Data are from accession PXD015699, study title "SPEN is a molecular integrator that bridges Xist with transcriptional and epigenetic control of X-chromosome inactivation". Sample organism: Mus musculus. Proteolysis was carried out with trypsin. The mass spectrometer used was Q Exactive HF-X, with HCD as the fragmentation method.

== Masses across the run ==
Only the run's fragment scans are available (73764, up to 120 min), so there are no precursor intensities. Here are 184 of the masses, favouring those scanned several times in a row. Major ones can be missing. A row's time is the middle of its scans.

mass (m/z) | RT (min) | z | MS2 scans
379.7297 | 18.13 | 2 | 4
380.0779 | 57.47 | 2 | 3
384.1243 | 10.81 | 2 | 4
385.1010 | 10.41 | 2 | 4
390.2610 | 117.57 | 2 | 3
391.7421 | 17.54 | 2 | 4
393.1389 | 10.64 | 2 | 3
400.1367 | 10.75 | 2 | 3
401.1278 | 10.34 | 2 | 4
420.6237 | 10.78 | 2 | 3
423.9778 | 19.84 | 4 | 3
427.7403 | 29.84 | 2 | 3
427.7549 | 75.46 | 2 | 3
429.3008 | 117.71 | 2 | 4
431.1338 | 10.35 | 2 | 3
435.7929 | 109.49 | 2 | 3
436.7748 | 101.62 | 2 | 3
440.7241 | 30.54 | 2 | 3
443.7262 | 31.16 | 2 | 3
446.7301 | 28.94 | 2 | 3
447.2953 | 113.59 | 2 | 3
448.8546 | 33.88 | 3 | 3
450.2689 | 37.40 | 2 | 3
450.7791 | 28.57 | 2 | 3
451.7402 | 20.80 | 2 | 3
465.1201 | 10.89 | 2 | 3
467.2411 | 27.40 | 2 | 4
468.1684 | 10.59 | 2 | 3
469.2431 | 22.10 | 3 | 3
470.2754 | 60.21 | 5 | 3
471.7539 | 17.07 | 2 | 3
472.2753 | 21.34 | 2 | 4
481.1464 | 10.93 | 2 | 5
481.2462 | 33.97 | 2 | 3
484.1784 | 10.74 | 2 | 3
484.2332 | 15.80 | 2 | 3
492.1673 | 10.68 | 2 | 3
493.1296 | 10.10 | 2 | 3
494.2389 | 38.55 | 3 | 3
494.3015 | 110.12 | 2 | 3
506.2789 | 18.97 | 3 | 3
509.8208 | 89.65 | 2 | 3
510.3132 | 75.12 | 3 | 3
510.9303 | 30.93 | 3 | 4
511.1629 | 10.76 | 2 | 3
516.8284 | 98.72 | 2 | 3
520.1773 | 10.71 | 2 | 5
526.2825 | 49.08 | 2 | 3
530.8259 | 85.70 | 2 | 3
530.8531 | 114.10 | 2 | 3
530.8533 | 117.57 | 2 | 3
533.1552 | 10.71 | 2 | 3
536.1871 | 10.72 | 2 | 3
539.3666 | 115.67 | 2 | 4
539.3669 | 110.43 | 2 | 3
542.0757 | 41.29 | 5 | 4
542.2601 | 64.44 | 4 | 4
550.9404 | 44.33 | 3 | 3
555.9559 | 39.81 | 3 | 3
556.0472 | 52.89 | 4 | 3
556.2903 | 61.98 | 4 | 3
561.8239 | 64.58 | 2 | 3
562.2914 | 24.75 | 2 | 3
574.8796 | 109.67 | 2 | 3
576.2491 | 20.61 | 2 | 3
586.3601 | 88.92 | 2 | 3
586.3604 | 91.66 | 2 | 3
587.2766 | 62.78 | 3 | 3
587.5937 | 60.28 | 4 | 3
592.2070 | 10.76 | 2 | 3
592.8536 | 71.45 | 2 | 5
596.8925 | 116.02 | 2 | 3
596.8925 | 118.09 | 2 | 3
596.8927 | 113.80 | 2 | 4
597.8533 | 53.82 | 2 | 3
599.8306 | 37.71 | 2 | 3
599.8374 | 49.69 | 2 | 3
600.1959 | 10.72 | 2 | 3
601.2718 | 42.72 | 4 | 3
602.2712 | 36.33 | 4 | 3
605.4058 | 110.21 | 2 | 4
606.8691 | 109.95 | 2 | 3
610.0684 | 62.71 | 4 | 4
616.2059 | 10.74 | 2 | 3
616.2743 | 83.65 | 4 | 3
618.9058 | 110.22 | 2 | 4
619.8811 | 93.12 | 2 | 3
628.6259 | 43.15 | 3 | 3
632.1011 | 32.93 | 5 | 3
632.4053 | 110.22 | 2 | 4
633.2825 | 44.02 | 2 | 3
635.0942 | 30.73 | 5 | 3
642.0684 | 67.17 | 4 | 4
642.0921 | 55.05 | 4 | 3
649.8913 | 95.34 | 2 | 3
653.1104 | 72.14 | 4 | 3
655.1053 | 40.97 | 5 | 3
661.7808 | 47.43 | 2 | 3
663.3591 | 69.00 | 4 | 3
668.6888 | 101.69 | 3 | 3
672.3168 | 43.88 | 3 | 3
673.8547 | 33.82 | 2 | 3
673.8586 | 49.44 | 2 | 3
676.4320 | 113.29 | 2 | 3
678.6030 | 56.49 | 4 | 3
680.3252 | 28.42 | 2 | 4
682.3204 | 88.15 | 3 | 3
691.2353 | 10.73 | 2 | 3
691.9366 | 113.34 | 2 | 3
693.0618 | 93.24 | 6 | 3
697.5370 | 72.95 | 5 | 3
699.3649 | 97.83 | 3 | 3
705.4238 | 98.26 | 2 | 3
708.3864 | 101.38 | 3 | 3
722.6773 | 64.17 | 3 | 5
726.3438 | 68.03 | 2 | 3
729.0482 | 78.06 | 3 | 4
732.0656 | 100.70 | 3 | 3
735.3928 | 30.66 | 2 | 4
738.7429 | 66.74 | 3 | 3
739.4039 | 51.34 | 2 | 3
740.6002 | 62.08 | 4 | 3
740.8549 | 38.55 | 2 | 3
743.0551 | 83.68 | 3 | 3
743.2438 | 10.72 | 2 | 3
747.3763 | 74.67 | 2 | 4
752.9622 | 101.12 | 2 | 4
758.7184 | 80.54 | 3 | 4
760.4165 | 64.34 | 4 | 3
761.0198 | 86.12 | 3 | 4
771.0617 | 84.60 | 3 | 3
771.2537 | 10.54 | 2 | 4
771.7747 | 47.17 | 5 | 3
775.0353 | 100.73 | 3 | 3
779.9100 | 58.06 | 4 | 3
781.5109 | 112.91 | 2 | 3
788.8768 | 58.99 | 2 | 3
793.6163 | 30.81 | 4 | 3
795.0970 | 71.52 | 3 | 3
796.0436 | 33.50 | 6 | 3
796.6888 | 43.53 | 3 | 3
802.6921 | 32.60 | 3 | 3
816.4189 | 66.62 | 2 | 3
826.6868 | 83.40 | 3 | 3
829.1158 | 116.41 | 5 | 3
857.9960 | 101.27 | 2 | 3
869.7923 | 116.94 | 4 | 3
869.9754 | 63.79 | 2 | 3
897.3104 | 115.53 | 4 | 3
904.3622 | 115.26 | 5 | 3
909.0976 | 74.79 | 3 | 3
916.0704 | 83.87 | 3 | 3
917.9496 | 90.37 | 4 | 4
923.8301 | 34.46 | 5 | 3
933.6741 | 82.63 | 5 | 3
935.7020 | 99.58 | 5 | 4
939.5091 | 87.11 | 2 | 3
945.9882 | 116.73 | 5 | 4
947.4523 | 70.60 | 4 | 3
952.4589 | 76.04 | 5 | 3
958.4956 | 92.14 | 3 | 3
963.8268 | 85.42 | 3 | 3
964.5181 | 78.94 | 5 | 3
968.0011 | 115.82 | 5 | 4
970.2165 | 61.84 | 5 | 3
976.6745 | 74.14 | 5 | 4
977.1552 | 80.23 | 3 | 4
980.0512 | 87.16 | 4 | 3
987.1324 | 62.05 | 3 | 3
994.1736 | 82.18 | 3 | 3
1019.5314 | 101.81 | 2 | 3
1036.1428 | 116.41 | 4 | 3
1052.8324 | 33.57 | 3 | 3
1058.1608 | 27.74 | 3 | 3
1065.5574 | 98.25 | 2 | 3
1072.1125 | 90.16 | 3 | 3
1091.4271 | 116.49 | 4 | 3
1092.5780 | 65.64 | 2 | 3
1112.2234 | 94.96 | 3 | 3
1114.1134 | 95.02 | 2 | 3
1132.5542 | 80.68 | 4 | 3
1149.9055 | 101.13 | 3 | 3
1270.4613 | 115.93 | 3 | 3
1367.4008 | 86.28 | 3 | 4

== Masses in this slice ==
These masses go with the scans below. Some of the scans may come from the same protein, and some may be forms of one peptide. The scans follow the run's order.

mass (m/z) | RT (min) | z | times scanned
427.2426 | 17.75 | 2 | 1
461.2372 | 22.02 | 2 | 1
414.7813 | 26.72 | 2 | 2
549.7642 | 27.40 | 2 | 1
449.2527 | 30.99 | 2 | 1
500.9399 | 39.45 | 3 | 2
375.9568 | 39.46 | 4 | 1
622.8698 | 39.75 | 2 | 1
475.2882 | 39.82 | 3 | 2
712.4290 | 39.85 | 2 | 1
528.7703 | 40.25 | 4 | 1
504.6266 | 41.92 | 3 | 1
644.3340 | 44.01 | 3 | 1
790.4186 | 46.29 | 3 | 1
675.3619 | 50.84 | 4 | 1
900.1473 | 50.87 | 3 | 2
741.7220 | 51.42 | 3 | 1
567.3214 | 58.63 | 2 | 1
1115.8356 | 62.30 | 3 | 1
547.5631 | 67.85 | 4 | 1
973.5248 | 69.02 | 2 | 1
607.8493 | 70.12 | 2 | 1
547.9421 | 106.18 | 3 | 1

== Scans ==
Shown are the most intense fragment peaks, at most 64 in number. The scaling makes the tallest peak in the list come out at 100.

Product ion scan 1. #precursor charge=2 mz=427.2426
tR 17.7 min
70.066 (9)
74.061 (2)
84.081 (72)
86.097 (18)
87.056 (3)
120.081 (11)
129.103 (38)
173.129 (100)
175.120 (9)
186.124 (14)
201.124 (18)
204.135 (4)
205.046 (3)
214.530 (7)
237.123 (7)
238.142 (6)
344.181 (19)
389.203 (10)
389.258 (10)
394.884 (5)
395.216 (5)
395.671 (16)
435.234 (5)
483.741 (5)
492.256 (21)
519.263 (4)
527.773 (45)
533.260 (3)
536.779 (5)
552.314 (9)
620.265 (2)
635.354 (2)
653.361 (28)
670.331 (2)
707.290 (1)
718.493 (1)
Peak labels: 74.061 imm T, 84.081 imm K-NH3, 86.097 imm L/I, 129.103 y1-H2O, 173.129 a2, 186.124 y2-H2O, 201.124 b2, 204.135 y2, 552.314 y5, 635.354 y6-H2O, 653.361 y6
Assignment: SITYGKGK [98%]
Protein: Nuclear pore complex protein Nup98-Nup96 (Nup98, Q6PFD9)

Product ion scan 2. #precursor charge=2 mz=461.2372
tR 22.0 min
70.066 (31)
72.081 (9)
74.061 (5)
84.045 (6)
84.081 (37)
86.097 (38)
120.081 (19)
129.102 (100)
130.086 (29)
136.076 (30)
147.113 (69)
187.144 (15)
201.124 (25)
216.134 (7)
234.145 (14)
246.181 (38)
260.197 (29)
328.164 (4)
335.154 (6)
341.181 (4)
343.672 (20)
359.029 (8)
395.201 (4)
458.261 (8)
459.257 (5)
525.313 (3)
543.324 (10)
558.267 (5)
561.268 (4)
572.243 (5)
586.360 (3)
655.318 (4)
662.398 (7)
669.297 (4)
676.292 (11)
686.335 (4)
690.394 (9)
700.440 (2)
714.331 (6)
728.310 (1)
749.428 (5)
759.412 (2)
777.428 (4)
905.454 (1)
Peak labels: 70.066 imm P, 72.081 imm V, 84.081 imm K-NH3, 129.102 y1-H2O, 130.086 y1-NH3, 136.076 imm Y, 147.113 y1, 246.181 y2, 341.181 internal-KPD, 458.261 y4, 561.268 b5, 586.360 y5, 676.292 b6, 749.428 y6
Assignment: DGYKPDVK [99%]
Protein: U4/U6.U5 tri-snRNP-associated protein 1 (Sart1, Q9Z315)

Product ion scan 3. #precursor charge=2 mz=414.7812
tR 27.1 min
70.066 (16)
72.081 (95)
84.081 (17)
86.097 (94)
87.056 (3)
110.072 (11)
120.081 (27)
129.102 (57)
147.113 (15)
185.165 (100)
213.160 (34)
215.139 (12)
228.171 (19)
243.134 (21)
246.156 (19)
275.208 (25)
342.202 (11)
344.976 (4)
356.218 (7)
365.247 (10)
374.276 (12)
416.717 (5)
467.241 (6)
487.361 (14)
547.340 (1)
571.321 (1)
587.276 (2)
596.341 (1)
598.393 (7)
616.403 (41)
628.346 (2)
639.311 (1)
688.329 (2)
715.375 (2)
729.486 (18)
Peak labels: 72.081 imm V, 84.081 imm K-NH3, 86.097 imm L/I, 129.102 y1-H2O, 147.113 y1, 185.165 a2, 213.160 b2, 215.139 internal-LE-CO, 228.171 internal-VK, 243.134 internal-LE, 275.208 y2, 342.202 b3, 356.218 internal-LEI, 365.247 y6^2+, 374.276 y3, 487.361 y4, 598.393 y5-H2O, 616.403 y5, 729.486 y6
Assignment: VLEIVKK [50%]; alternatively VIELVKK [50%]
I/L variants: identical fragment masses.
Protein: U4/U6.U5 tri-snRNP-associated protein 1 (Sart1, Q9Z315) (or a close relative)

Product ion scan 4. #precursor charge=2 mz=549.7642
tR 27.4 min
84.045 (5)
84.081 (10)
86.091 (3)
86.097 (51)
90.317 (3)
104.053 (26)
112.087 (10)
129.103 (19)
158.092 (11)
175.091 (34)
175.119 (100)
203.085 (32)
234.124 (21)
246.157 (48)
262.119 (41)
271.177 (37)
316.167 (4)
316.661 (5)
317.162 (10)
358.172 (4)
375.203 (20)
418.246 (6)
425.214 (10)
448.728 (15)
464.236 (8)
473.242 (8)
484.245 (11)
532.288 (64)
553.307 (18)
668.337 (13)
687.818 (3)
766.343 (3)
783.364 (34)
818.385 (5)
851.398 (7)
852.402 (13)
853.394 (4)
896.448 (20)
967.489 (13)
Peak labels: 84.081 imm K-NH3, 86.097 imm L/I, 104.053 imm M, 112.087 imm R-NH3, 158.092 y1-NH3, 175.091 a2, 175.119 y1, 203.085 b2, 316.167 b3, 425.214 y3, 448.728 y7^2+, 484.245 y8^2+, 553.307 y4, 668.337 y5, 766.343 y6-NH3, 783.364 y6, 896.448 y7, 967.489 y8
Assignment: MAIDDKYSR [99%]
Protein: U4/U6.U5 tri-snRNP-associated protein 1 (Sart1, Q9Z315)

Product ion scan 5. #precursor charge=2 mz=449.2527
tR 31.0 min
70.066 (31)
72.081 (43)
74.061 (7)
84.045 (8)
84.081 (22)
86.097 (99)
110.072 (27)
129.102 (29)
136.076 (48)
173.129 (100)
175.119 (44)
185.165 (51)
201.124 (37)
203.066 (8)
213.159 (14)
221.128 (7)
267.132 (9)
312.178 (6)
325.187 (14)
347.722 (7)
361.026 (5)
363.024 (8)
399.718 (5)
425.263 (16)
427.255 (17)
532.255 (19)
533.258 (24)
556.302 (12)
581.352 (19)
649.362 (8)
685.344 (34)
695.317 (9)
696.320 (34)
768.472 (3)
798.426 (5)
Peak labels: 72.081 imm V, 84.045 imm E-H2O, 86.097 imm L/I, 110.072 imm H, 175.119 y1, 185.165 a2, 213.159 b2, 312.178 y2, 399.718 y6^2+, 425.263 y3, 556.302 y4, 685.344 y5, 798.426 y6
Assignment: VIEMLHR [99%]
Protein: Nuclear pore complex protein Nup98-Nup96 (Nup98, Q6PFD9)

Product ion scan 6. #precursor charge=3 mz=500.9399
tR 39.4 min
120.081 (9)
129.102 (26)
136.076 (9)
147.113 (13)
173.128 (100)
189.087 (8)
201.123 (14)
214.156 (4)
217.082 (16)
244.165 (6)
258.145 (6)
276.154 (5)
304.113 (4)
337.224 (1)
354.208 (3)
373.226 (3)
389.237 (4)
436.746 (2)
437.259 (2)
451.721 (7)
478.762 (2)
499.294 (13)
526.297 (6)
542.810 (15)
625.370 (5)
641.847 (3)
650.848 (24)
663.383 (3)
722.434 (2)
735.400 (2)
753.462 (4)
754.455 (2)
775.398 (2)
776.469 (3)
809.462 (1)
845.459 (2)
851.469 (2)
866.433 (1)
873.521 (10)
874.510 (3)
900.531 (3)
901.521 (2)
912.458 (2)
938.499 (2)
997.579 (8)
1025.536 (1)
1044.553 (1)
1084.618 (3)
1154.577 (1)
Peak labels: 120.081 imm F, 129.102 y1-H2O, 147.113 y1, 173.128 a2, 189.087 internal-SE-CO, 201.123 b2, 217.082 internal-SE, 258.145 y2-H2O, 276.154 y2, 304.113 internal-SES, 373.226 internal-PFK, 389.237 y3, 499.294 y8^2+, 526.297 y4, 542.810 y9^2+, 625.370 y5, 641.847 y11-H2O^2+, 650.848 y11^2+, 722.434 internal-PFKVHL, 753.462 y6, 900.531 y7, 997.579 y8, 1084.618 y9
Assignment: SLSESPFKVHLEK [99%]
Protein: Nuclear pore complex protein Nup98-Nup96 (Nup98, Q6PFD9)

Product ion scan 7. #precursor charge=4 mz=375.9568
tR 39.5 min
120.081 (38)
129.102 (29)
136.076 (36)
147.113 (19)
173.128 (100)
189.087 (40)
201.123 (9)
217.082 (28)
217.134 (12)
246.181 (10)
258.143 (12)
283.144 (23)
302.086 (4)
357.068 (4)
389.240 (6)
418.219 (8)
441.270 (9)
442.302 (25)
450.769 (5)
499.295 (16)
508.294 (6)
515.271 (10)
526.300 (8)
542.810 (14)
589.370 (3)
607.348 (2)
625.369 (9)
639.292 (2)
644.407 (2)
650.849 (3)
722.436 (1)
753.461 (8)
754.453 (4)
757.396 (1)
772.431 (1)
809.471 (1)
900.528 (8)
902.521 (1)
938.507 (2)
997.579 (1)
Same neutral mass as scan 6, at another charge and at about the same time. The peaks in common include scan 6's y4, y5, y6, y7, y8, y8^2+, y9^2+ and y11^2+.
Peak labels: 120.081 imm F, 129.102 y1-H2O, 147.113 y1, 173.128 a2, 189.087 internal-SE-CO, 201.123 b2, 217.082 internal-SE, 258.143 y2-H2O, 389.240 y3, 450.769 y7^2+, 499.295 y8^2+, 508.294 y4-H2O, 526.300 y4, 542.810 y9^2+, 625.369 y5, 650.849 y11^2+, 722.436 internal-PFKVHL, 753.461 y6, 900.528 y7, 997.579 y8
Assignment: SLSESPFKVHLEK [99%]
Protein: Nuclear pore complex protein Nup98-Nup96 (Nup98, Q6PFD9)

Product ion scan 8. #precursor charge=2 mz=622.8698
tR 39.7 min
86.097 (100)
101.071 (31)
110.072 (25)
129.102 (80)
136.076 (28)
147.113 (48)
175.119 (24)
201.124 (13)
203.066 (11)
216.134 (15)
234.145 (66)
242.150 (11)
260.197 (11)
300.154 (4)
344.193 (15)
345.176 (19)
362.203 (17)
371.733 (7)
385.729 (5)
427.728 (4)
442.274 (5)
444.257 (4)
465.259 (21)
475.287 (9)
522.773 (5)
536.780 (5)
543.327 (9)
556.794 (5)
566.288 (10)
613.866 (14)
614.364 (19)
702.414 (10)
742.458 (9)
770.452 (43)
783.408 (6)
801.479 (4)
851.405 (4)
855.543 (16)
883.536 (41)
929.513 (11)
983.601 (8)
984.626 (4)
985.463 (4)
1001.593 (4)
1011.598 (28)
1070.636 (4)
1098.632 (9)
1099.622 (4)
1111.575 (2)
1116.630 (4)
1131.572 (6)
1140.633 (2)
Peak labels: 86.097 imm L/I, 101.071 imm Q, 129.102 y1-H2O, 147.113 y1, 201.124 internal-SI, 216.134 y2-H2O, 234.145 y2, 242.150 internal-LQ, 344.193 y3-H2O, 345.176 y3-NH3, 362.203 y3, 385.729 b8^2+, 442.274 b9^2+, 444.257 b4, 475.287 y4, 543.327 b5, 613.866 p-H2O^2+, 614.364 p-NH3^2+, 702.414 y7, 742.458 a8, 770.452 b8, 801.479 y8, 855.543 a9, 883.536 b9, 983.601 a10, 1001.593 y10, 1011.598 b10, 1070.636 a11, 1098.632 b11
Assignment: SRSIVGGLLQSK [99%]
Protein: Nuclear pore complex protein Nup98-Nup96 (Nup98, Q6PFD9)

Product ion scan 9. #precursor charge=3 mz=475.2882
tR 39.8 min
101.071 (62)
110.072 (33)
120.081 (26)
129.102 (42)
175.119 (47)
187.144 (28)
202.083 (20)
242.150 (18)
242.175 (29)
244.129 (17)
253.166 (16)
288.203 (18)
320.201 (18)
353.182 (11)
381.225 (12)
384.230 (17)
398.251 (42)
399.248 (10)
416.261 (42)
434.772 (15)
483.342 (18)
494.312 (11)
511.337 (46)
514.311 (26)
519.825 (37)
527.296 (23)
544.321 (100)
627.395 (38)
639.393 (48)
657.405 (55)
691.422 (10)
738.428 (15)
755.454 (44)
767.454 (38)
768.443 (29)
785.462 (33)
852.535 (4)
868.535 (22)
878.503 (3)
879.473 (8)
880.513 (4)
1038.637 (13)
Peak labels: 101.071 imm Q, 175.119 y1, 242.150 internal-QL, 253.166 b2-NH3, 288.203 y2, 320.201 b5^2+, 381.225 b3-NH3, 384.230 b6^2+, 398.251 b3, 416.261 y3, 483.342 a4, 494.312 b4-NH3, 511.337 b4, 527.296 y4-NH3, 544.321 y4, 639.393 b5, 657.405 y5, 767.454 b6, 768.443 y6-NH3, 785.462 y6
Assignment: LRQLQQLQQLR [99%]
Protein: U4/U6.U5 tri-snRNP-associated protein 1 (Sart1, Q9Z315)

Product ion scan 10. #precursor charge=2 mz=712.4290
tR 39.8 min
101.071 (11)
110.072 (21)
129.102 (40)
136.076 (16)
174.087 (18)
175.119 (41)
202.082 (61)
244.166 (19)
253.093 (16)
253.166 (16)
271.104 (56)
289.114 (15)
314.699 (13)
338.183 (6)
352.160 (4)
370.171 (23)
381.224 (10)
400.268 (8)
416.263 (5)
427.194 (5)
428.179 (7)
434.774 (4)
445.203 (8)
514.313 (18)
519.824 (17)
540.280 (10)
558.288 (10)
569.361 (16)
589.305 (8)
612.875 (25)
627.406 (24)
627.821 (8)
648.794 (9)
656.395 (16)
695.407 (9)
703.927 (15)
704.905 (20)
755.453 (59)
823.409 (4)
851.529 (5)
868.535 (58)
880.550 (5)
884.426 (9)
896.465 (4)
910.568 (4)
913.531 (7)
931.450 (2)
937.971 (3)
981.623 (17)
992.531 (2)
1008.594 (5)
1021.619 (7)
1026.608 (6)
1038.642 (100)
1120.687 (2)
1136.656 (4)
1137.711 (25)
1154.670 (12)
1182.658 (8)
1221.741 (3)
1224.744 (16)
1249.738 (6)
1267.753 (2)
Peak labels: 101.071 imm Q, 175.119 y1, 253.166 b2-NH3, 381.224 b3-NH3, 416.263 y3, 880.550 b7, 913.531 y7, 1008.594 b8, 1026.608 y8, 1136.656 b9, 1154.670 y9, 1221.741 a10, 1249.738 b10
Assignment: LRQLQQLQQLR [90%]
Protein: U4/U6.U5 tri-snRNP-associated protein 1 (Sart1, Q9Z315)
Likely interfering peptide: NSSVGLIQLNRPK (2+), giving 202.082 b2, 244.166 y2, 289.114 b3, 400.268 y3, 445.203 b5, 514.313 y4, 558.288 b6, 755.453 y6, 868.535 y7, 981.623 y8, 1038.642 y9, 1137.711 y10, 1182.658 b11, 1224.744 y11

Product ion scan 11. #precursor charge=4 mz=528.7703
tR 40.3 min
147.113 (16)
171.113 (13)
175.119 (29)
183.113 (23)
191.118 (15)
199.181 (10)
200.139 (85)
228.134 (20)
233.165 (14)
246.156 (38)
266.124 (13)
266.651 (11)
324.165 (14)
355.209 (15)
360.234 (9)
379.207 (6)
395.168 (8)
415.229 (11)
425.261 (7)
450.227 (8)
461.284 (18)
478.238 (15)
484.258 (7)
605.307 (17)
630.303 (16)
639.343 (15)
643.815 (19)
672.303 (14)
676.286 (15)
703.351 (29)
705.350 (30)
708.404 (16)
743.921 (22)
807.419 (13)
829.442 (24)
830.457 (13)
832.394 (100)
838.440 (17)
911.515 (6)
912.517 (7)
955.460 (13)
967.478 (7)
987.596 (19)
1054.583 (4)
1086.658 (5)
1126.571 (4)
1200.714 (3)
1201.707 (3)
Peak labels: 147.113 y1, 360.234 y3, 461.284 y4, 605.307 y10^2+, 676.286 b6, 705.350 y6, 967.478 y8
Assignment: DGYKPDVKIEYVDETGRK [90%]
Protein: U4/U6.U5 tri-snRNP-associated protein 1 (Sart1, Q9Z315)

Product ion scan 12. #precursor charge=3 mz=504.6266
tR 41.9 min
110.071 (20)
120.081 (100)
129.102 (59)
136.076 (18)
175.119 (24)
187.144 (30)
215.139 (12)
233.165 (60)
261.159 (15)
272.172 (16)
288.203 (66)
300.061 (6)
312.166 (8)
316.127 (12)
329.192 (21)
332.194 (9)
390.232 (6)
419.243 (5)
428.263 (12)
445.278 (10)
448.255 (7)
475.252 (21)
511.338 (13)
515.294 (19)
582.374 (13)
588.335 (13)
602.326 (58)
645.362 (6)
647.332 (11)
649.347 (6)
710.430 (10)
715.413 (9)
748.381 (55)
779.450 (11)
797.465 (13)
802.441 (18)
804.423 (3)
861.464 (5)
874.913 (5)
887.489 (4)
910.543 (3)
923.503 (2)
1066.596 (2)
Peak labels: 175.119 y1, 272.172 y2, 312.166 y3-NH3, 329.192 y3, 390.232 b7-H2O^2+, 428.263 y4, 511.338 b4, 515.294 y5, 582.374 b5, 602.326 y6, 710.430 b6, 715.413 y7, 779.450 b7-H2O, 797.465 b7, 802.441 y8, 910.543 b8, 1066.596 b10-H2O
Assignment: LRLQAQSLSSVGPR [99%]
Protein: U4/U6.U5 tri-snRNP-associated protein 1 (Sart1, Q9Z315)

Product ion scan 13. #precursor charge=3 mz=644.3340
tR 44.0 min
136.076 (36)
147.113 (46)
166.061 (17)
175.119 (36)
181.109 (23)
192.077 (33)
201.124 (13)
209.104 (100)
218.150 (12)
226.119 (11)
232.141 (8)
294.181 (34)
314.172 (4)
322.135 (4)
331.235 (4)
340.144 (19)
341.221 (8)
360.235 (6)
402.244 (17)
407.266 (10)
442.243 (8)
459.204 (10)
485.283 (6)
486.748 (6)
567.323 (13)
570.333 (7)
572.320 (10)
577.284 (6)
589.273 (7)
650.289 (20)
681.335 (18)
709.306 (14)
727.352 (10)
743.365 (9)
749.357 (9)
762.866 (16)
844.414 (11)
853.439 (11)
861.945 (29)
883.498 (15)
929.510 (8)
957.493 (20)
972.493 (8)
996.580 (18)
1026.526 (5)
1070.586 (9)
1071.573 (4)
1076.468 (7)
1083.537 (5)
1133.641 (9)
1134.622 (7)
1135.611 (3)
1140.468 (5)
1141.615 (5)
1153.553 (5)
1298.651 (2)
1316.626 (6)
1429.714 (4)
Peak labels: 136.076 imm Y, 147.113 y1, 181.109 a2, 209.104 b2, 294.181 y2, 314.172 internal-LEA, 322.135 b3-H2O, 340.144 b3, 407.266 y3, 442.243 y7^2+, 459.204 b8-H2O^2+, 567.323 y9^2+, 570.333 y4, 589.273 b10^2+, 681.335 b12^2+, 762.866 b13^2+, 853.439 y14-NH3^2+, 861.945 y14^2+, 883.498 y7, 996.580 y8, 1133.641 y9
Assignment: AHMESNKHLEALYLFK [99%]
Protein: Nuclear pore complex protein Nup98-Nup96 (Nup98, Q6PFD9)

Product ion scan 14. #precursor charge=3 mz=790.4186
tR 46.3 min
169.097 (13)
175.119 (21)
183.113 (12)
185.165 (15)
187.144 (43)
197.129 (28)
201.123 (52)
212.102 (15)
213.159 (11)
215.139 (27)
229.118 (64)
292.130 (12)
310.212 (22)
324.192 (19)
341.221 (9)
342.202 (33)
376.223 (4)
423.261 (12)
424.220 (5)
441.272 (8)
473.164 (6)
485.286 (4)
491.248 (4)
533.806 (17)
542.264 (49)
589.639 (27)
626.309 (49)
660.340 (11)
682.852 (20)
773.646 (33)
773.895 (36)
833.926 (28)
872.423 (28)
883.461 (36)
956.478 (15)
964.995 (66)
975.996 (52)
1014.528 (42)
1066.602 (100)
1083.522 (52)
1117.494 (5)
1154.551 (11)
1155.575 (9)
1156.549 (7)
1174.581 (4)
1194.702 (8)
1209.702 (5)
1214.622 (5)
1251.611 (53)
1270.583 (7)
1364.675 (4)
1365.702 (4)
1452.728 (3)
Peak labels: 185.165 internal-VI-CO, 197.129 internal-PV, 201.123 a2, 213.159 internal-VI, 229.118 b2, 324.192 b3-H2O, 342.202 b3, 376.223 internal-IVY, 423.261 b4-H2O, 441.272 b4, 473.164 internal-DDNQ, 485.286 y9^2+, 533.806 y10^2+, 833.926 y15^2+, 883.461 y16^2+, 956.478 y17-NH3^2+, 964.995 y17^2+, 1014.528 y18^2+, 1066.602 y10, 1194.702 y11
Assignment: EVIVYVDDNQKPPVGEGLNRK [90%]
Protein: Nuclear pore complex protein Nup98-Nup96 (Nup98, Q6PFD9)

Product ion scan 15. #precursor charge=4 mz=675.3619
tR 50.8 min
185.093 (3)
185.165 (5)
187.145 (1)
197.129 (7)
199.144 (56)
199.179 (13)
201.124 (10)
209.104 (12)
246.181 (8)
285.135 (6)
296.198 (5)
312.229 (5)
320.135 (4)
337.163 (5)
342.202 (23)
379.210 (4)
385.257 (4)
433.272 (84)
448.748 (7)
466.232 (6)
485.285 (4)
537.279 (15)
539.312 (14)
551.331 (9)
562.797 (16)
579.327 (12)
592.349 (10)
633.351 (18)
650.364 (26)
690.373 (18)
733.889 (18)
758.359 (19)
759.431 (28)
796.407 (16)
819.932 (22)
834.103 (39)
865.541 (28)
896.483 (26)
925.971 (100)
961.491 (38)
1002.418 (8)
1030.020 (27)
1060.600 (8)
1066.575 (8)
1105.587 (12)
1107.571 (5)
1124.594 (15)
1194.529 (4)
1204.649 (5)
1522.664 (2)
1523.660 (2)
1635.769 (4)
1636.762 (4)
Peak labels: 197.129 internal-VP, 199.144 b2, 201.124 internal-LS, 209.104 internal-HA, 312.229 b3, 337.163 internal-QHA, 379.210 internal-LQH, 385.257 y3, 433.272 y7^2+, 539.312 y9^2+, 633.351 y11^2+, 690.373 y12^2+, 733.889 y13^2+, 796.407 y22^3+, 819.932 y15^2+, 834.103 y23^3+, 865.541 y7, 925.971 y17^2+, 961.491 y18^2+
Assignment: VVLSLQHAPDATSNSTPDPQRVPLR [99%]
Protein: Nuclear pore complex protein Nup98-Nup96 (Nup98, Q6PFD9)

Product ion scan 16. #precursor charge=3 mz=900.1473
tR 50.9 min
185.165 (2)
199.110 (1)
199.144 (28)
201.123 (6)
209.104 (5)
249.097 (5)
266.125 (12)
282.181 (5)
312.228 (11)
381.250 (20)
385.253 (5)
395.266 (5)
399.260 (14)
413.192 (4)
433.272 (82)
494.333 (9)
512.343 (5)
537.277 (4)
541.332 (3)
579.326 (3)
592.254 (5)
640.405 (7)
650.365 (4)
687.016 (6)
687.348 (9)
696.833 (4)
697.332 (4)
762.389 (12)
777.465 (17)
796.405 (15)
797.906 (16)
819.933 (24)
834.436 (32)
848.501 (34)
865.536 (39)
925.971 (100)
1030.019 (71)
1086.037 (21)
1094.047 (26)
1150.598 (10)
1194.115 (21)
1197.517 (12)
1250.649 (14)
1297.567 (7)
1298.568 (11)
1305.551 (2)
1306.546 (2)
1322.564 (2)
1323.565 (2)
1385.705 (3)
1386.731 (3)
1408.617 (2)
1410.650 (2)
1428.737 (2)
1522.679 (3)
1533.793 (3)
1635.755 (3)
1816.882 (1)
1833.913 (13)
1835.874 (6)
Same neutral mass as scan 15, at another charge and at about the same time. The peaks in common include scan 15's b2, b3, y3, y7, y7^2+, y15^2+, y17^2+ and y22^3+.
Peak labels: 199.110 internal-TP, 199.144 b2, 201.123 internal-LS, 209.104 internal-HA, 266.125 internal-QH, 312.228 b3, 381.250 b4-H2O, 385.253 y3, 399.260 b4, 433.272 y7^2+, 494.333 b5-H2O, 512.343 b5, 640.405 b6, 777.465 b7, 796.405 y22^3+, 819.933 y15^2+, 848.501 b8, 865.536 y7, 925.971 y17^2+, 1030.019 b20^2+, 1094.047 y20^2+, 1150.598 y21^2+, 1194.115 y22^2+, 1250.649 y23^2+, 1816.882 b18-NH3, 1833.913 b18
Assignment: VVLSLQHAPDATSNSTPDPQRVPLR [90%]
Protein: Nuclear pore complex protein Nup98-Nup96 (Nup98, Q6PFD9)

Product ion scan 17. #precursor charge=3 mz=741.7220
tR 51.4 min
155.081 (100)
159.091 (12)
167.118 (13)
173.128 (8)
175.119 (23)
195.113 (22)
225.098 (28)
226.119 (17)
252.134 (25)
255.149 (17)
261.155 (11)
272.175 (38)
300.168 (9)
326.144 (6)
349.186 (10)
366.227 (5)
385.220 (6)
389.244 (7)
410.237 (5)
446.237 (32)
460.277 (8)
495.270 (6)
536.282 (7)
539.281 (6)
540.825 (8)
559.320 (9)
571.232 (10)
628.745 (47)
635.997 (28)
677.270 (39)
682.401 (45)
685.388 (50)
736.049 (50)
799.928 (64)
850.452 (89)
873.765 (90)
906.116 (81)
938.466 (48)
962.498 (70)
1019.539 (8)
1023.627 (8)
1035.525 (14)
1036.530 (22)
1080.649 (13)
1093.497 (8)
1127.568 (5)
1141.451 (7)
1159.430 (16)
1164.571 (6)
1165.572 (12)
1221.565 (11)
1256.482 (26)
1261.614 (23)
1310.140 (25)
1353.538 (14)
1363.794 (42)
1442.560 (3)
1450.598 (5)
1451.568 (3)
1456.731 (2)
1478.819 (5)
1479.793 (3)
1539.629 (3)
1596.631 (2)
Peak labels: 159.091 imm W, 175.119 y1, 272.175 a2, 300.168 b2, 326.144 internal-SHT, 366.227 y6^2+, 410.237 internal-APQI, 495.270 y8^2+, 736.049 p-NH3^3+, 799.928 y14^2+, 850.452 y15^2+, 938.466 b17-NH3^2+, 962.498 y17^2+
Assignment: WLSHTAAPQIEEEVSLTRR [90%]
Protein: Nuclear pore complex protein Nup98-Nup96 (Nup98, Q6PFD9)
Likely interfering peptide: GPPPPPGDENREMDDPSVGPKIPQALEK (4+), giving 155.081 b2, 252.134 b3, 349.186 b4, 446.237 b5, 460.277 y4, 685.388 y6, 1363.794 y13, 1478.819 y14

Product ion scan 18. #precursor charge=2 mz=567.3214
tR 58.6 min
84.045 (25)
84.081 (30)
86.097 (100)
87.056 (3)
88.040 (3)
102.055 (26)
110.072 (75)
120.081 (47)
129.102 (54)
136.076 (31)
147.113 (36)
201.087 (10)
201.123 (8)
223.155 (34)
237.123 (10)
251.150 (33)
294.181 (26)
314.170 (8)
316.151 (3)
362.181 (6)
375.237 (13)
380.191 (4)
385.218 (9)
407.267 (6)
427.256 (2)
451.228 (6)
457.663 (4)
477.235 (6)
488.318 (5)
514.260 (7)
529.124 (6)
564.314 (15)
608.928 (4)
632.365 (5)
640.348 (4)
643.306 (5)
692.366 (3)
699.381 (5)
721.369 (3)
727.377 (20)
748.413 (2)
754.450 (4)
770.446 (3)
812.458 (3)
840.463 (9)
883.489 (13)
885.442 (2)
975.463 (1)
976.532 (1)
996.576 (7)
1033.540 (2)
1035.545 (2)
Relative to scan 13, the neutral mass is about 797.35 Da lighter. Shared peaks include that scan's y1, y2, y3, y7 and y8.
Peak labels: 84.045 imm E-H2O, 84.081 imm K-NH3, 86.097 imm L/I, 102.055 imm E, 110.072 imm H, 120.081 imm F, 129.102 y1-H2O, 136.076 imm Y, 147.113 y1, 201.087 internal-EA, 223.155 a2, 251.150 b2, 294.181 y2, 314.170 internal-LEA, 362.181 b3-H2O, 380.191 b3, 407.267 y3, 427.256 internal-LEAL, 451.228 b4, 477.235 internal-EALY, 564.314 b5, 699.381 a6, 727.377 b6, 754.450 y6, 840.463 b7, 883.489 y7, 996.576 y8
Assignment: HLEALYLFK [99%]
Protein: Nuclear pore complex protein Nup98-Nup96 (Nup98, Q6PFD9)

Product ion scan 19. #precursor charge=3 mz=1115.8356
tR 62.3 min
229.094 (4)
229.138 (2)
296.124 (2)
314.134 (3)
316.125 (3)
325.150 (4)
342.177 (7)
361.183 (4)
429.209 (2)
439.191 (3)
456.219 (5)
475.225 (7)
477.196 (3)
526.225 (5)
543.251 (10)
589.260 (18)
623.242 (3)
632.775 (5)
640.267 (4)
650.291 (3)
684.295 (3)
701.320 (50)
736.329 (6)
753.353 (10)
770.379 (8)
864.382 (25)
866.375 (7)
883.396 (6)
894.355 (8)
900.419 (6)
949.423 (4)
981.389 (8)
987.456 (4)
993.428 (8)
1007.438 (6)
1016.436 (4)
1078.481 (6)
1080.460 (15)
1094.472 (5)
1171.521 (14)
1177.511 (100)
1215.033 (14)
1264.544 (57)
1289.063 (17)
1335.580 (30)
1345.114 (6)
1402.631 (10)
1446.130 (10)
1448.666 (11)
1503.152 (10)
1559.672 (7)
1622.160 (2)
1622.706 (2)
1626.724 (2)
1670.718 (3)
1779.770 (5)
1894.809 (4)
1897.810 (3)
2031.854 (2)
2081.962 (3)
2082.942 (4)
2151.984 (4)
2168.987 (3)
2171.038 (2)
Peak labels: 229.094 internal-NN, 296.124 internal-PSE-H2O, 314.134 internal-PSE, 316.125 internal-NNS, 325.150 b3-NH3, 342.177 b3, 361.183 y3, 429.209 internal-LNNS, 439.191 b4-NH3, 456.219 b4, 475.225 y4, 477.196 internal-PSEY, 526.225 b5-NH3, 543.251 b5, 589.260 y10^2+, 632.775 y11^2+, 640.267 b6-NH3, 650.291 internal-PVNHDS, 684.295 y6-NH3, 701.320 y6, 753.353 b7-NH3, 770.379 b7, 864.382 y7, 883.396 b16-NH3^2+, 900.419 b8-NH3, 949.423 b17^2+, 987.456 b9-NH3, 993.428 y8, 1016.436 y18^2+, 1080.460 y9, 1171.521 y21^2+, 1177.511 y10, 1215.033 y22^2+, 1264.544 y11, 1335.580 y12, 1345.114 y24^2+, 1448.666 y13, 1559.672 y28^2+, 1779.770 y16, 1894.809 y17, 2031.854 y18, 2081.962 b19, 2168.987 b20
Assignment: NLNNSNLFSPVNHDSEDLASPSEYPENGER [99%]
Protein: Nuclear pore complex protein Nup98-Nup96 (Nup98, Q6PFD9)

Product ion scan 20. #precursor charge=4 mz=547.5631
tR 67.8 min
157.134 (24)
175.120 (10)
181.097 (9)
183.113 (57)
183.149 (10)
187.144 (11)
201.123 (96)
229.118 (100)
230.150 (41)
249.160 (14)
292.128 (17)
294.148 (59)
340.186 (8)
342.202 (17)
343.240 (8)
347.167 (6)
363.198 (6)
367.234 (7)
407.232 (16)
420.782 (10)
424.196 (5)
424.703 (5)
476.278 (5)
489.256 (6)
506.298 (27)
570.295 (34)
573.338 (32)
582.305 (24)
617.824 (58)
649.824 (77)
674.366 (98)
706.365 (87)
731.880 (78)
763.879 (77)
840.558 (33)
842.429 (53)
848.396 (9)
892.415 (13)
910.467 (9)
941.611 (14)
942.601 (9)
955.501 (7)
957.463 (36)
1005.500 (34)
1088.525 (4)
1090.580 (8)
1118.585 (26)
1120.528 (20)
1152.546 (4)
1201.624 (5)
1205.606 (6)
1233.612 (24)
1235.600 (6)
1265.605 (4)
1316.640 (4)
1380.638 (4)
Peak labels: 340.186 b3-NH3, 420.782 y7^2+, 840.558 y7, 842.429 b7, 941.611 y8, 955.501 b8, 1090.580 a9, 1118.585 b9
Assignment: KLDEDLQLYQTPLELKLK [90%]
Protein: Nuclear pore complex protein Nup98-Nup96 (Nup98, Q6PFD9)

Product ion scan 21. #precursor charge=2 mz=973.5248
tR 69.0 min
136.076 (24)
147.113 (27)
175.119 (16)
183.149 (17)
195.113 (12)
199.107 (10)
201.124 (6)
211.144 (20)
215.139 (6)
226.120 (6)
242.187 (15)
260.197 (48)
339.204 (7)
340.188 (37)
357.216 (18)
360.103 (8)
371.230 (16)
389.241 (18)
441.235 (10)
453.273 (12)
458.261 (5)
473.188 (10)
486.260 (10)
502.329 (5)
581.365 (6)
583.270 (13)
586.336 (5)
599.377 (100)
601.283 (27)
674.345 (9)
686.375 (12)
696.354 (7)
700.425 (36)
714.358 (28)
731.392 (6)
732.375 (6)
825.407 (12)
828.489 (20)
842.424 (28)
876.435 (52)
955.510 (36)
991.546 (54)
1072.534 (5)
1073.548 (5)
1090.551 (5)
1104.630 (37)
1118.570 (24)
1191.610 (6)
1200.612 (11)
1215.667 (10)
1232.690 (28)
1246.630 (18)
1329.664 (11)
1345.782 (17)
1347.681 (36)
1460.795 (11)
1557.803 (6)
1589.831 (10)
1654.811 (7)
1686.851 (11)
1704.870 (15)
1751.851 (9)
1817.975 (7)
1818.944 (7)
Relative to scan 20, this peptide measures about 241.19 Da lighter. Shared peaks include that scan's b7, b8 and b9. Shifted by that mass: that scan's y7 to 599.377 (y5 here), y8 to 700.425 (y6 here).
Peak labels: 136.076 imm Y, 147.113 y1, 183.149 internal-PL-CO, 199.107 internal-TP, 211.144 internal-PL, 242.187 b2, 260.197 y2, 339.204 b3-H2O, 340.188 b3-NH3, 357.216 b3, 360.103 internal-DED, 371.230 y3-H2O, 389.241 y3, 441.235 internal-TPLE, 453.273 internal-PLEL, 458.261 a4, 473.188 internal-LDED, 486.260 b4, 502.329 y4, 581.365 y5-H2O, 583.270 b5-H2O, 599.377 y5, 601.283 b5, 674.345 b11^2+, 686.375 a6, 696.354 b6-H2O, 700.425 y6, 714.358 b6, 825.407 b7-NH3, 828.489 y7, 842.424 b7, 955.510 b8, 991.546 y8, 1104.630 y9, 1118.570 b9, 1215.667 y10-NH3, 1232.690 y10, 1246.630 b10, 1329.664 b11-H2O, 1345.782 y11, 1347.681 b11, 1460.795 y12, 1557.803 b13, 1589.831 y13, 1686.851 b14, 1704.870 y14, 1817.975 y15
Assignment: KLDEDLQLYQTPLELK [99%]
Protein: Nuclear pore complex protein Nup98-Nup96 (Nup98, Q6PFD9)

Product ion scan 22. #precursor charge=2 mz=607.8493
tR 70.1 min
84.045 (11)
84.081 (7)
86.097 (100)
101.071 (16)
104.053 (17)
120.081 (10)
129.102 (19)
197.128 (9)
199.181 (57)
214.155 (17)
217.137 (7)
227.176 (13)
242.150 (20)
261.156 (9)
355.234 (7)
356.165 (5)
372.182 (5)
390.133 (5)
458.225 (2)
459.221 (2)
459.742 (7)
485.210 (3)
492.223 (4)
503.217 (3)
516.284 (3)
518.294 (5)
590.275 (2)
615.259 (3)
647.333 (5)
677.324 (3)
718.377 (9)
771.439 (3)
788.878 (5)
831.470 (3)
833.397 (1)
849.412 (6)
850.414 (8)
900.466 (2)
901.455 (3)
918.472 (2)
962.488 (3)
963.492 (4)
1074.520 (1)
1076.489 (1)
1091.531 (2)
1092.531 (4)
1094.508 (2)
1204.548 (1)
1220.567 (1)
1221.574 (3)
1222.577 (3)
Peak labels: 84.045 imm Q-NH3, 84.081 imm K-NH3, 86.097 imm L/I, 101.071 imm Q, 129.102 y1-H2O, 214.155 a3, 242.150 b3, 261.156 y2, 372.182 y3-NH3, 492.223 y4, 831.470 y7
Assignment: GLAAALLLCQNK [40%]
Protein: U4/U6.U5 tri-snRNP-associated protein 1 (Sart1, Q9Z315), if the peptide is right
Likely interfering peptide: LIQLMEEIMAEKENK (3+), giving 227.176 b2, 355.234 b3, 518.294 y4, 647.333 y5, 718.377 y6, 849.412 y7

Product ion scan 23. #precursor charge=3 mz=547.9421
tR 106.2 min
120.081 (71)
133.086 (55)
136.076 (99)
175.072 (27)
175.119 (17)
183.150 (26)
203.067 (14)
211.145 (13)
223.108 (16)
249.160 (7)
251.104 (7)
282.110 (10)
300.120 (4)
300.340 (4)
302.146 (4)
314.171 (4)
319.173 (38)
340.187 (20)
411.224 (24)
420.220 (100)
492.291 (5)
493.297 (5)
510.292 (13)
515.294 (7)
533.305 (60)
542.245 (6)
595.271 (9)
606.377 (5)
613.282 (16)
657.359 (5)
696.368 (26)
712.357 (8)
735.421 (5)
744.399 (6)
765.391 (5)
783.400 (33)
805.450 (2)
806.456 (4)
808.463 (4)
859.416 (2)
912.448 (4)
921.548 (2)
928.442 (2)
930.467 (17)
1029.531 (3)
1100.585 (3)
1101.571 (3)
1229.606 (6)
Peak labels: 120.081 imm F, 136.076 imm Y, 175.072 a2, 175.119 y1, 203.067 b2, 223.108 internal-SY-CO, 251.104 internal-SY, 282.110 b3-H2O, 300.120 b3, 302.146 y3-NH3, 314.171 internal-VE[+14.0157]A, 319.173 y3, 340.187 internal-PVE[+14.0157], 411.224 internal-PVE[+14.0157]A, 420.220 y4, 510.292 internal-PVE[+14.0157]AV, 515.294 y5-H2O, 533.305 y5, 542.245 b5, 595.271 b6-H2O, 613.282 b6, 657.359 internal-PVE[+14.0157]AVF, 696.368 y6, 712.357 b7, 765.391 y7-H2O, 783.400 y7, 859.416 b8, 928.442 b9-H2O, 930.467 y8, 1029.531 y9, 1100.585 y10
Assignment: DSPVE[+14.0157]AVFSYLTGSR [85%]
Protein: Nuclear pore complex protein Nup98-Nup96 (Nup98, Q6PFD9)

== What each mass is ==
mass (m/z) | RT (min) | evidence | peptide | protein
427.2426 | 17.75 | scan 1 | SITYGKGK | Nup98
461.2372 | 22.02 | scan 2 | DGYKPDVK | Sart1
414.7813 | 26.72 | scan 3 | VLEIVKK (I or L uncertain) | Sart1 (or a close relative)
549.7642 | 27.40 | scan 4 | MAIDDKYSR | Sart1
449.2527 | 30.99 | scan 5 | VIEMLHR | Nup98
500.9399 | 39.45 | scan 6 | SLSESPFKVHLEK | Nup98
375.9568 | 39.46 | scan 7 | SLSESPFKVHLEK | Nup98
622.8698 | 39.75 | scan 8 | SRSIVGGLLQSK | Nup98
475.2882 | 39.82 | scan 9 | LRQLQQLQQLR | Sart1
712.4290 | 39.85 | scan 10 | LRQLQQLQQLR | Sart1
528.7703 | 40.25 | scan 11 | DGYKPDVKIEYVDETGRK | Sart1
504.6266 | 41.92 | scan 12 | LRLQAQSLSSVGPR | Sart1
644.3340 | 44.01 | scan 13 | AHMESNKHLEALYLFK | Nup98
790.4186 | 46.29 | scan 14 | EVIVYVDDNQKPPVGEGLNRK | Nup98
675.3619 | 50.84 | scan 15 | VVLSLQHAPDATSNSTPDPQRVPLR | Nup98
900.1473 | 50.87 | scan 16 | VVLSLQHAPDATSNSTPDPQRVPLR | Nup98
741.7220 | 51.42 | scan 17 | WLSHTAAPQIEEEVSLTRR | Nup98
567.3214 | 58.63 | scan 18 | HLEALYLFK | Nup98
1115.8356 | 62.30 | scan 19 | NLNNSNLFSPVNHDSEDLASPSEYPENGER | Nup98
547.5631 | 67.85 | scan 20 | KLDEDLQLYQTPLELKLK | Nup98
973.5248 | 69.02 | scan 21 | KLDEDLQLYQTPLELK | Nup98
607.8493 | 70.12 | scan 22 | GLAAALLLCQNK (only a guess) | Sart1, if the peptide is right
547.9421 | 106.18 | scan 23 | DSPVE[+14.0157]AVFSYLTGSR | Nup98

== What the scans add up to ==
- Scans 1, 5, 6, 7, 8, 13, 14, 15, 16, 17, 18, 19, 20, 21 and 23: 13 peptides of Nuclear pore complex protein Nup98-Nup96 (Nup98, Q6PFD9). These scans cover residues 604-633, 798-818, 1040-1051, 1122-1129, 1187-1199, 1206-1223, 1308-1341, 1623-1638, 1698-1704 and 1756-1780 of its 1816 residues.
- Scans 2, 3, 4, 9, 10, 11 and 12: 6 peptides of U4/U6.U5 tri-snRNP-associated protein 1 (Sart1, Q9Z315). These scans cover residues 372-385, 515-525, 531-537, 685-693 and 708-725 of its 806 residues. 1 of the peptides could also come from a close relative. Scan 22 may belong here too.